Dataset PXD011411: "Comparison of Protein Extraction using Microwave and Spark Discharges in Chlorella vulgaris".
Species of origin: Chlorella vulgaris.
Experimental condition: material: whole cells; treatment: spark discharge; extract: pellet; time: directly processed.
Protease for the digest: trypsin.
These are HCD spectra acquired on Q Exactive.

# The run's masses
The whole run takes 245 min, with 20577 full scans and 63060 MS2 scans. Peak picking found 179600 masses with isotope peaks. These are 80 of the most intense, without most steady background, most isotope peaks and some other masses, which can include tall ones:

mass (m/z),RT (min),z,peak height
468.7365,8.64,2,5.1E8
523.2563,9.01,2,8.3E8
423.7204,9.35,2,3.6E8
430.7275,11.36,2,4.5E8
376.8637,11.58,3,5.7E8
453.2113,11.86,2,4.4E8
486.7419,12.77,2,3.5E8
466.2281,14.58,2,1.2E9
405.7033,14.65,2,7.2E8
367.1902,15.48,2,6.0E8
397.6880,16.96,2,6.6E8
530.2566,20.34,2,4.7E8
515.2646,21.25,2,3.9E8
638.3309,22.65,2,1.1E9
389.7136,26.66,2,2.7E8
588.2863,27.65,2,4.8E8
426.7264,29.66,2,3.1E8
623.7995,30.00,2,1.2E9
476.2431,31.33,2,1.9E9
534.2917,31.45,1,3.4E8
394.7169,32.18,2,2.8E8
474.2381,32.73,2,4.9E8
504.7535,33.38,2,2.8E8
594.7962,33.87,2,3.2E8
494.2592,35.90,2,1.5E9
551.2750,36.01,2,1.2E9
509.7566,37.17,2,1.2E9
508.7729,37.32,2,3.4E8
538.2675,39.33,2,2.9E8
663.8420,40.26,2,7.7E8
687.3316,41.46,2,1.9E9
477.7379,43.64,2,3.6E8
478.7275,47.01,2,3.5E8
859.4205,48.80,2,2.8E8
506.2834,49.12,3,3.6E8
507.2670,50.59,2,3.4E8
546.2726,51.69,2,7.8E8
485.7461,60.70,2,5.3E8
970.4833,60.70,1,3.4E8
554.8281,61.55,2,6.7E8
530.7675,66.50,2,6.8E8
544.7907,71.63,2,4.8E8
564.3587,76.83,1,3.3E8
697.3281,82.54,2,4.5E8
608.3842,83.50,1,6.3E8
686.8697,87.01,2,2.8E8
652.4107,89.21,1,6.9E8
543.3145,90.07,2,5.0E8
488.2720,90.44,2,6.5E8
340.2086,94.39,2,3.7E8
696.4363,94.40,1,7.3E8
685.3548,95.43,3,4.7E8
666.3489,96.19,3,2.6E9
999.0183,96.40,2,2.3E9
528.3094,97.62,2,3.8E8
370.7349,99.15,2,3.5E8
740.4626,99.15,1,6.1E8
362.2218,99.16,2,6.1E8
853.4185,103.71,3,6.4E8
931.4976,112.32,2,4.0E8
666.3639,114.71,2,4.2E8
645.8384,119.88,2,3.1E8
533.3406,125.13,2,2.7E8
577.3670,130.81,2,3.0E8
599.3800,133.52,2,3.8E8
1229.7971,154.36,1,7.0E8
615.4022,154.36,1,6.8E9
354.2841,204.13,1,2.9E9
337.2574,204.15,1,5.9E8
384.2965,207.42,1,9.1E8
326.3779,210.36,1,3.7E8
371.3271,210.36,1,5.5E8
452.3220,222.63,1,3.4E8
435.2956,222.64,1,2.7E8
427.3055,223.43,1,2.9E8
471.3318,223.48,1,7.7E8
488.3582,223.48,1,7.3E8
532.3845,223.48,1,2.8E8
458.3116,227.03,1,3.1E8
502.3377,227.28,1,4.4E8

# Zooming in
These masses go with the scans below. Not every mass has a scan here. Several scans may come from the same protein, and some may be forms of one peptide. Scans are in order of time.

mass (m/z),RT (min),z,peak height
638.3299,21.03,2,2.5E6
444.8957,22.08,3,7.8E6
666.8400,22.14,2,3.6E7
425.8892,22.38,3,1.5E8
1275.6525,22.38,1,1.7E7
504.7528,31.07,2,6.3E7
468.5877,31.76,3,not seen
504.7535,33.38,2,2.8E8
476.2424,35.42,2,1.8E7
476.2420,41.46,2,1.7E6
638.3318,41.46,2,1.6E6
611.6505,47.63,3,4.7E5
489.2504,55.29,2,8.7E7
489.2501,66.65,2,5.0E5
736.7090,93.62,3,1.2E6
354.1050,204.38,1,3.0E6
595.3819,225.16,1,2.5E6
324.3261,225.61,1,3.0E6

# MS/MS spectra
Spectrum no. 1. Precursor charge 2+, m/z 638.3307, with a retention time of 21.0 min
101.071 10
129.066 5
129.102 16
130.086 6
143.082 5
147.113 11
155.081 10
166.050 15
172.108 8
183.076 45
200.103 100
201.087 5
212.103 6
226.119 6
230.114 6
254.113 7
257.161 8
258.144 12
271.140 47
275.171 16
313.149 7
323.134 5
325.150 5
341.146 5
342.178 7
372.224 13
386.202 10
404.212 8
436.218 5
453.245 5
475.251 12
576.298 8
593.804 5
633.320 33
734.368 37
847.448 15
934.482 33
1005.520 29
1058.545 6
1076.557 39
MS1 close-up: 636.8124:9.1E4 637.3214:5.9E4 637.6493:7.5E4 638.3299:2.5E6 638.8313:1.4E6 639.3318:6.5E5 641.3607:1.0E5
Top candidate: AQAASLTGTAEQK (99%)
From: Antifreeze protein (hiC12, Q9SLP7)
Ions assigned: immonium Q (101.071), y1-H2O (129.102), y1-NH3 (130.086), int(AA) (143.082), y1 (147.113), a2 (172.108), b2-NH3 (183.076), b2 (200.103), int(AE) (201.087), int(AAS-H2O) (212.103), int(AAS) (230.114), b3-NH3 (254.113), y2-H2O (257.161), y2-NH3 (258.144), b3 (271.140), y2 (275.171), b4-NH3 (325.150), b4 (342.178), y3-H2O (386.202), y3 (404.212), y4 (475.251), y5 (576.298), y12-H2O^2 (593.804), y6 (633.320), y7 (734.368), y8 (847.448), y9 (934.482), y10 (1005.520), y11-H2O (1058.545), y11 (1076.557)

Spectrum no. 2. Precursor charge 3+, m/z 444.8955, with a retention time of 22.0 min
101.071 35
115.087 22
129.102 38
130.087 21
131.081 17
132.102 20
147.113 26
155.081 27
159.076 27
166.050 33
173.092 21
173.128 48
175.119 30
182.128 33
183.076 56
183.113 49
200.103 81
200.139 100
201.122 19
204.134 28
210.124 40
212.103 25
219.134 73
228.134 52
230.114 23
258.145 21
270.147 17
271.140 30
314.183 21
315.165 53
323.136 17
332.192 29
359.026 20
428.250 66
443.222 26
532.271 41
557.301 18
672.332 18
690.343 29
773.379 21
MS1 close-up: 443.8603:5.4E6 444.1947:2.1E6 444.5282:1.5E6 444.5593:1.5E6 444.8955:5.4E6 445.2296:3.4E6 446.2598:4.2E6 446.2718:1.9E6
Top candidate: none found

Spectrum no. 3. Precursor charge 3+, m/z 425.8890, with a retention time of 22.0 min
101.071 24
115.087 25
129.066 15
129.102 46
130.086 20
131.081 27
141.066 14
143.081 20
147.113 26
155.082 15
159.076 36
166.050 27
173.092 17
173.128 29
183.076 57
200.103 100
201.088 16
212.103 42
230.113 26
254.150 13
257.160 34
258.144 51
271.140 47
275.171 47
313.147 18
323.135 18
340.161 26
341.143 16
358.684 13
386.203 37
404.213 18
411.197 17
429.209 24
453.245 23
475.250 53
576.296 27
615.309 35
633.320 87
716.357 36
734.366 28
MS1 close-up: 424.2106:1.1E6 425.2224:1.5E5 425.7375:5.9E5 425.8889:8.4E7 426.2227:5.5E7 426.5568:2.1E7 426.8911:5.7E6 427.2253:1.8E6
Same neutral mass as scan 1, in a different charge state. Shared peaks include that scan's b3, y1, y2, y3, y4, y5, y6 and y7.
Top candidate: AQAASLTGTAEQK (99%)
From: Antifreeze protein (hiC12, Q9SLP7)
Ions assigned: immonium Q (101.071), int(AA-CO) (115.087), y1-H2O (129.102), y1-NH3 (130.086), int(AS-CO) (131.081), int(AS-H2O) (141.066), int(AA) (143.081), y1 (147.113), int(TA-H2O) (155.082), int(AS) (159.076), int(TA) (173.092), b2-NH3 (183.076), b2 (200.103), int(AE) (201.088), int(AAS-H2O) (212.103), int(AAS) (230.113), y2-H2O (257.160), y2-NH3 (258.144), b3 (271.140), y2 (275.171), y7-H2O^2 (358.684), y3-H2O (386.203), y3 (404.213), b5-H2O (411.197), b5 (429.209), y4 (475.250), y5 (576.296), y6-H2O (615.309), y6 (633.320), y7-H2O (716.357), y7 (734.366)

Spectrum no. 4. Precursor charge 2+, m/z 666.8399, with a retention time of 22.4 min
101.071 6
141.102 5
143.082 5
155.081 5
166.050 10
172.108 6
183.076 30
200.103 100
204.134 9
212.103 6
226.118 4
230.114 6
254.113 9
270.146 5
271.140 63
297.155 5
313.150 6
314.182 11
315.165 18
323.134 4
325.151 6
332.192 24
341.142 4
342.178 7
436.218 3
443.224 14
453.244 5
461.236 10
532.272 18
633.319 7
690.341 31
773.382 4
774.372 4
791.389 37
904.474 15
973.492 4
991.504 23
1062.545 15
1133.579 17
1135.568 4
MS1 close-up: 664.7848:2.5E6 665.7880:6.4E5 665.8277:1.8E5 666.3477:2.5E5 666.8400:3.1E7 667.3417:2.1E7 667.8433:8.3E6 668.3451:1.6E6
Top candidate: no reliable match

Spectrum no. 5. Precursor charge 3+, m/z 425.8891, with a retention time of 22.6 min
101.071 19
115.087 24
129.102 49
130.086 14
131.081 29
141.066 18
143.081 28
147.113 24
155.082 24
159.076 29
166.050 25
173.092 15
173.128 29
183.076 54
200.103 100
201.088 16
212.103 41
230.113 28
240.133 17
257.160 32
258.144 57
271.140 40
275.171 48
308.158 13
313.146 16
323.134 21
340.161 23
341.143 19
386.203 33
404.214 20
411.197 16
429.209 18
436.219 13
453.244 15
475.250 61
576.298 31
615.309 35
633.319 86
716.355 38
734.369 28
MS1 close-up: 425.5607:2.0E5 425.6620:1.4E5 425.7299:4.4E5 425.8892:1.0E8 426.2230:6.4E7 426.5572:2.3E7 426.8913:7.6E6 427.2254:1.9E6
The same precursor as scan 3. Recurring here: scan 3's b5, y1, y2, y3, y4, y5, y6 and y7.
Top candidate: AQAASLTGTAEQK (99%)
From: Antifreeze protein (hiC12, Q9SLP7)
Ions assigned: immonium Q (101.071), int(AA-CO) (115.087), y1-H2O (129.102), y1-NH3 (130.086), int(AS-CO) (131.081), int(AS-H2O) (141.066), int(AA) (143.081), y1 (147.113), int(TA-H2O) (155.082), int(AS) (159.076), int(TA) (173.092), b2-NH3 (183.076), b2 (200.103), int(AE) (201.088), int(AAS-H2O) (212.103), int(AAS) (230.113), y2-H2O (257.160), y2-NH3 (258.144), b3 (271.140), y2 (275.171), y6-H2O^2 (308.158), y3-H2O (386.203), y3 (404.214), b5-H2O (411.197), b5 (429.209), y4 (475.250), y5 (576.298), y6-H2O (615.309), y6 (633.319), y7-H2O (716.355), y7 (734.369)

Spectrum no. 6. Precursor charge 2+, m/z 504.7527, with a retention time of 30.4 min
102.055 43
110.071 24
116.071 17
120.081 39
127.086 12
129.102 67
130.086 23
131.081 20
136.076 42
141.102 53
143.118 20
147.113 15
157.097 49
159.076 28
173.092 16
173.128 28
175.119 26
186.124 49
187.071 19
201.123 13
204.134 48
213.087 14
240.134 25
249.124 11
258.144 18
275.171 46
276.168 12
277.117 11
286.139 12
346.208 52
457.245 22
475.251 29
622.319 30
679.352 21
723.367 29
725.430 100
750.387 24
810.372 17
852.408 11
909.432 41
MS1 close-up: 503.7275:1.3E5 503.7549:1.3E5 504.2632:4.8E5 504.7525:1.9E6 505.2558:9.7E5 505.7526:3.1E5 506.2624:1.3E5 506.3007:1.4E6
Top candidate: no peptide assigned

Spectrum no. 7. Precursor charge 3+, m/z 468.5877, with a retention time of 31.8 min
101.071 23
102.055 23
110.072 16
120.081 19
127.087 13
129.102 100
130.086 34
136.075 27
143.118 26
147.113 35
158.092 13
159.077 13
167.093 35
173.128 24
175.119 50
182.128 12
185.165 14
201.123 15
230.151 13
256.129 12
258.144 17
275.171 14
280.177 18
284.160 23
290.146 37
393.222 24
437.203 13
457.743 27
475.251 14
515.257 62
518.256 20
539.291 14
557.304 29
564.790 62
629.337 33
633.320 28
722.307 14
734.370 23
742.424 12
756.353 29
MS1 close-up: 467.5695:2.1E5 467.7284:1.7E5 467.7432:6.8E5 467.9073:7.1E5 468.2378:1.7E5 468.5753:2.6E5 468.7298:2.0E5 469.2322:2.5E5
Compared with scan 1, this peptide measures about 128.09 Da heavier. Recurring here: that scan's y1, y2, y4, y6 and y7.
Top candidate: KAQAASLTGTAEQK (90%)
From: Antifreeze protein (hiC12, Q9SLP7)
Ions assigned: immonium Q (101.071), immonium E (102.055), y1-H2O (129.102), y1-NH3 (130.086), y1 (147.113), b2-H2O (182.128), y2-NH3 (258.144), y2 (275.171), y4 (475.251), b6-H2O (539.291), b6 (557.304), y6 (633.320), y7 (734.370)

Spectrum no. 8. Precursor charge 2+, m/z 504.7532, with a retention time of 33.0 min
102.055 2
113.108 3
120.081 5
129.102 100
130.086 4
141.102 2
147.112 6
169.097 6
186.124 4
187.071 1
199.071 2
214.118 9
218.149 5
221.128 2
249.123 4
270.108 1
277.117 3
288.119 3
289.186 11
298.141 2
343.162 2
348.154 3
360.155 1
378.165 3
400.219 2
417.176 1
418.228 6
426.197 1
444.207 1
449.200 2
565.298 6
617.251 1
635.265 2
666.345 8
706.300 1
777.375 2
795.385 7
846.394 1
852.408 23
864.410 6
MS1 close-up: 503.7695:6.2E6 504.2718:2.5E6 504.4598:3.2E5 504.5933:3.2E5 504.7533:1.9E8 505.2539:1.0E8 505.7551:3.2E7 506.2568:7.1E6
Top candidate: (cam)-VGETFEAAK (85%) / something else (15%)
From: Antifreeze protein (hiC12, Q9SLP7)
Ions assigned: immonium E (102.055), immonium F (120.081), a1 (129.102), y1-NH3 (130.086), y1 (147.112), a2 (186.124), int(GE) (187.071), b2 (214.118), y2 (218.149), int(TF-CO) (221.128), int(TF) (249.123), int(GET-H2O) (270.108), int(FE) (277.117), int(GET) (288.119), y3 (289.186), b3 (343.162), int(FEA) (348.154), int(ETF-H2O) (360.155), int(ETF) (378.165), y4-H2O (400.219), y4 (418.228), b4-H2O (426.197), b4 (444.207), int(TFEA) (449.200), y5 (565.298), y6 (666.345), y7-H2O (777.375), y7 (795.385), y8 (852.408)

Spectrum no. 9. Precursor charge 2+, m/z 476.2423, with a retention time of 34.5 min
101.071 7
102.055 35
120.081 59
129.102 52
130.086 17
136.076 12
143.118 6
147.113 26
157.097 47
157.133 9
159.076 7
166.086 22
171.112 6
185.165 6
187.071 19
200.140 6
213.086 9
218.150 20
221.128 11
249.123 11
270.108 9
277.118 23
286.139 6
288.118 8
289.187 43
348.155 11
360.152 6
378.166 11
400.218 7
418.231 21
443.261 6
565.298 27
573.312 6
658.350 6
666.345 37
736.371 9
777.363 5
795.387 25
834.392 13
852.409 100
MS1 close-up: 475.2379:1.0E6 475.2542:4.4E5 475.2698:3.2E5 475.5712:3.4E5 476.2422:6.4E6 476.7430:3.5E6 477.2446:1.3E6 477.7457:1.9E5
Against scan 8, the neutral mass is about 57.02 Da lighter. Recurring here: scan 8's y1, y2, y3, y4, y5, y6, y7 and y8. Moved by the same mass: that scan's b2 to 157.097, b3 to 286.139.
Top candidate: VGETFEAAK (99%)
From: Antifreeze protein (hiC12, Q9SLP7)
Ions assigned: immonium E (102.055), immonium F (120.081), a2 (129.102), y1-NH3 (130.086), y1 (147.113), b2 (157.097), int(GE-CO) (159.076), int(GE) (187.071), y2-H2O (200.140), y2 (218.150), int(TF-CO) (221.128), int(TF) (249.123), int(GET-H2O) (270.108), int(FE) (277.118), b3 (286.139), int(GET) (288.118), y3 (289.187), int(FEA) (348.155), int(ETF) (378.166), y4-H2O (400.218), y4 (418.231), y5 (565.298), y6 (666.345), y7 (795.387), y8-H2O (834.392), y8 (852.409)

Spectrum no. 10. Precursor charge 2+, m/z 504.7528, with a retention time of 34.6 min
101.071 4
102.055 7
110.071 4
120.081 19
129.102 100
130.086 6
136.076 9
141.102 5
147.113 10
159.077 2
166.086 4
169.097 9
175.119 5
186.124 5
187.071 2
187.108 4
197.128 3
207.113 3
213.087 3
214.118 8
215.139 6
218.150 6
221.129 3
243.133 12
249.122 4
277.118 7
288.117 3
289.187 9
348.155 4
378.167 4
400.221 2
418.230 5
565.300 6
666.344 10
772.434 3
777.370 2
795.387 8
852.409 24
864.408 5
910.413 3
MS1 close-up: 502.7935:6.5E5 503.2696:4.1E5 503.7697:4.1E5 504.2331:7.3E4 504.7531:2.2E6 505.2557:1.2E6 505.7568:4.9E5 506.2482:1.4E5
The same precursor as scan 8, but 2 min later. The peaks in common include that scan's y1, y2, y3, y4, y5, y6, y7 and y8.
Top candidate: (cam)-VGETFEAAK (85%) / something else (15%)
From: Antifreeze protein (hiC12, Q9SLP7)
Ions assigned: immonium E (102.055), immonium F (120.081), a1 (129.102), y1-NH3 (130.086), y1 (147.113), int(GE-CO) (159.077), a2 (186.124), int(GE) (187.071), b2 (214.118), y2 (218.150), int(TF-CO) (221.129), int(TF) (249.122), int(FE) (277.118), int(GET) (288.117), y3 (289.187), int(FEA) (348.155), int(ETF) (378.167), y4-H2O (400.221), y4 (418.230), y5 (565.300), y6 (666.344), y7-H2O (777.370), y7 (795.387), y8 (852.409)

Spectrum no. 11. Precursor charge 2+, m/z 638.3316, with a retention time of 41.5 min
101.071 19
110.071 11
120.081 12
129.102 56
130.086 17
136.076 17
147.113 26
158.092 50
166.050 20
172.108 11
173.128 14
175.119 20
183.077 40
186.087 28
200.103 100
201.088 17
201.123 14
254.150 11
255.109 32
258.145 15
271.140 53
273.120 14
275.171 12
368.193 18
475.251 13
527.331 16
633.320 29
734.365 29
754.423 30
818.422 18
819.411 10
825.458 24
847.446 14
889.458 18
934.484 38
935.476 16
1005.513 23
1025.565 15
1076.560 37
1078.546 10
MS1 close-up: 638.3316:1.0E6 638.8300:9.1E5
The same precursor as scan 1, but 20 min later. The peaks in common include that scan's y2, y4, y6, y7, y8, y9, y10 and y11.
Top candidate: AQAASLTGTAEQK (99%)
From: Antifreeze protein (hiC12, Q9SLP7)
Ions assigned: immonium Q (101.071), y1-H2O (129.102), y1-NH3 (130.086), y1 (147.113), a2 (172.108), int(SL-CO) (173.128), b2-NH3 (183.077), b2 (200.103), int(AE) (201.088), int(SL) (201.123), y2-NH3 (258.145), b3 (271.140), y2 (275.171), y4 (475.251), y6 (633.320), y7 (734.365), y8 (847.446), y9 (934.484), y10 (1005.513), y11 (1076.560)

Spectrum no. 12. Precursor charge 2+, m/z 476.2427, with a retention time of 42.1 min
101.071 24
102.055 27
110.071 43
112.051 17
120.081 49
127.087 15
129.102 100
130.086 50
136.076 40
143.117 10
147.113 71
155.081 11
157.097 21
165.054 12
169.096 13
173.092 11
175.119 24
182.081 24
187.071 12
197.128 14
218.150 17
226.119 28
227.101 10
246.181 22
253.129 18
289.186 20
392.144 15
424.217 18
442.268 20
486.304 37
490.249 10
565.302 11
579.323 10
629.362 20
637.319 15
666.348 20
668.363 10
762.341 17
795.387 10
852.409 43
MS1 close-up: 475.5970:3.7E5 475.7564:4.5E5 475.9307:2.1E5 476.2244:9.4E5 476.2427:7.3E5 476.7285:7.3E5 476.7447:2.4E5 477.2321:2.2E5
Same precursor as scan 9, but 8 min later. Recurring here: scan 9's b2, y1, y2, y3, y5, y6, y7 and y8.
Top candidate: VGETFEAAK (99%)
From: Antifreeze protein (hiC12, Q9SLP7)
Ions assigned: immonium E (102.055), immonium F (120.081), a2 (129.102), y1-NH3 (130.086), y1 (147.113), b2 (157.097), int(GE) (187.071), y2 (218.150), y3 (289.186), y5 (565.302), y6 (666.348), y7 (795.387), y8 (852.409)

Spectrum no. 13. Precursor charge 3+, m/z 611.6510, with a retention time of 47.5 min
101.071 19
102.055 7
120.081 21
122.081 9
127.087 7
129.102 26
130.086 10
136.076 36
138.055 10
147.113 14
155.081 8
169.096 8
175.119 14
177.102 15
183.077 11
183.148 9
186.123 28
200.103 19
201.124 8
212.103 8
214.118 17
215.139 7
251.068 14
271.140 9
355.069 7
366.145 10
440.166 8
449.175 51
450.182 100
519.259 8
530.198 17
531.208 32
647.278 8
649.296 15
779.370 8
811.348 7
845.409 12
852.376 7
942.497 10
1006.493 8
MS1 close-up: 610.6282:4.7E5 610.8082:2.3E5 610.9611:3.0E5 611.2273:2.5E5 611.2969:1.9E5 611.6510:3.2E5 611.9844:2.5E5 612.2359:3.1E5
Top candidate: AQAASLTGTAEQKATE(cam)AK (15%) / AQAASLTGTAE(cam)QKATEAK (15%) / AQAASLTGTAEQK(cam)ATEAK (10%) / something else (60%)
From: Antifreeze protein (hiC12, Q9SLP7), if the peptide is right
Ions assigned, taking the likeliest candidate: immonium Q (101.071), immonium E (102.055), y1-H2O (129.102), y1-NH3 (130.086), y1 (147.113), b2-NH3 (183.077), b2 (200.103), y2-NH3 (201.124), b3 (271.140)

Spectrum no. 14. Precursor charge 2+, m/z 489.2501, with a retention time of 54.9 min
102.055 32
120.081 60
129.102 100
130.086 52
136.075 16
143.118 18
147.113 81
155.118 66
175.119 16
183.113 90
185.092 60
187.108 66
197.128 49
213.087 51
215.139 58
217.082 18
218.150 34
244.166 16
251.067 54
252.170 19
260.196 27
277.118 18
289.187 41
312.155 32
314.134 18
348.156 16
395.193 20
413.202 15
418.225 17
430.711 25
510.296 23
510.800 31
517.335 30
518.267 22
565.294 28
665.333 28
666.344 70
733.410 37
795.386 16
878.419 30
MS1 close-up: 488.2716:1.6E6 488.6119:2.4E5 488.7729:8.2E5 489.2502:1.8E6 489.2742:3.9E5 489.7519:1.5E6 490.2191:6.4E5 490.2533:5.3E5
Compared with scan 12, the neutral mass is about 26.01 Da heavier. The peaks in common include that scan's y1, y2, y3, y5, y6 and y7. Shifted by that mass: scan 12's b2 to 183.113.
Top candidate: (+26)-VGETFEAAK (80%) / something else (20%)
From: Antifreeze protein (hiC12, Q9SLP7), if the peptide is right
Ions assigned: immonium E (102.055), immonium F (120.081), y1-H2O (129.102), y1-NH3 (130.086), y1 (147.113), a2 (155.118), b2 (183.113), y2 (218.150), int(FE) (277.118), y3 (289.187), b3 (312.155), int(FEA) (348.156), b4-H2O (395.193), b4 (413.202), y4 (418.225), y5 (565.294), y6 (666.344), y7 (795.386)

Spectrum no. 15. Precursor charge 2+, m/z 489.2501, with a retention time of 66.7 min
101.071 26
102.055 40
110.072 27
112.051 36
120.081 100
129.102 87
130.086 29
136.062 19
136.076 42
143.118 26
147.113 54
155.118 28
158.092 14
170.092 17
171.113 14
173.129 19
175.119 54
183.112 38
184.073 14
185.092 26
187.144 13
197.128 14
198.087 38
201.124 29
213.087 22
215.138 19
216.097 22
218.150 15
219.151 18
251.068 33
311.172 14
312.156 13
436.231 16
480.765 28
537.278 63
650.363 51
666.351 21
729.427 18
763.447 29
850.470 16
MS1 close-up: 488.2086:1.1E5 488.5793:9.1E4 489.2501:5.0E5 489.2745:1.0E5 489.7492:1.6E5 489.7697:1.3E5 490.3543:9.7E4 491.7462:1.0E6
Against scan 12, this peptide measures about 26.01 Da heavier. Shared peaks include that scan's y1, y2 and y6. Moved by the same mass: scan 12's b2 to 183.112.
Top candidate: (+26)-VGETFEAAK (90%)
From: Antifreeze protein (hiC12, Q9SLP7)
Ions assigned: immonium E (102.055), immonium F (120.081), y1-H2O (129.102), y1-NH3 (130.086), y1 (147.113), a2 (155.118), b2 (183.112), y2-NH3 (201.124), y2 (218.150), b3 (312.156), y6 (666.351)

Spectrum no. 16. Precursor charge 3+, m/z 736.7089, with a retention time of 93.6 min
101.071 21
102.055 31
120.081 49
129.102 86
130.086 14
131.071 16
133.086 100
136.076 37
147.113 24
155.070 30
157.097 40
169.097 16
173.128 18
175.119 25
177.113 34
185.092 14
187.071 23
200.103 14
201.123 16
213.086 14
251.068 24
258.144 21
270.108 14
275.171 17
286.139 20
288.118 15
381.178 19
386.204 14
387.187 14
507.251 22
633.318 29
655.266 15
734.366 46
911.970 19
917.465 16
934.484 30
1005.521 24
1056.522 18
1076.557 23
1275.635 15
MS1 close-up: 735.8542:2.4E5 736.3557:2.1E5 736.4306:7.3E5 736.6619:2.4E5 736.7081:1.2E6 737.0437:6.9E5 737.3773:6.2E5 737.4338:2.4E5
Against scan 7, the neutral mass is about 804.36 Da heavier. Shared peaks include that scan's y1, y2, y6 and y7.
Top candidate: VGETFEAAKAQAASLTGTAEQK (99%)
From: Antifreeze protein (hiC12, Q9SLP7)
Ions assigned: immonium Q (101.071), immonium E (102.055), immonium F (120.081), a2 (129.102), y1-NH3 (130.086), y1 (147.113), b2 (157.097), int(SL-CO) (173.128), int(GE) (187.071), int(AQ) (200.103), int(SL) (201.123), a3 (258.144), int(GET-H2O) (270.108), y2 (275.171), b3 (286.139), int(GET) (288.118), y3-H2O (386.204), b4 (387.187), y6 (633.318), y7 (734.366), y9 (934.484), y10 (1005.521), y11 (1076.557)

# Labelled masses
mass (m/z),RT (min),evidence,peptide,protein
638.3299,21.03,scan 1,AQAASLTGTAEQK,hiC12
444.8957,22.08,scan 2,unassigned,-
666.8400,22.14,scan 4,unassigned,-
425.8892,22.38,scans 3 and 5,AQAASLTGTAEQK,hiC12
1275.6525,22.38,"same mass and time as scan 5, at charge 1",AQAASLTGTAEQK,hiC12
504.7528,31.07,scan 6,unassigned,-
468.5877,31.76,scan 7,KAQAASLTGTAEQK,hiC12
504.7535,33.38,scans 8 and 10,(cam)-VGETFEAAK,hiC12
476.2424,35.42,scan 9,VGETFEAAK,hiC12
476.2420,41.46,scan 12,VGETFEAAK,hiC12
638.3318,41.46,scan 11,AQAASLTGTAEQK,hiC12
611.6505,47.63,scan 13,AQAASLTGTAEQKATE(cam)AK (only a guess),"hiC12, if the peptide is right"
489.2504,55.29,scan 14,(+26)-VGETFEAAK (uncertain),"hiC12, if the peptide is right"
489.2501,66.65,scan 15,(+26)-VGETFEAAK,hiC12
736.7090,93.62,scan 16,VGETFEAAKAQAASLTGTAEQK,hiC12
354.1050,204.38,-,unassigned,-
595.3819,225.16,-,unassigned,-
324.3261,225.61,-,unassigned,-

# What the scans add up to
- Scans 1, 3, 5, 7, 8, 9, 10, 11, 12, 15 and 16: 4 peptides of Antifreeze protein (hiC12, Q9SLP7). These scans cover residues 22-43 of its 104 residues. Scans 13 and 14 may belong here too.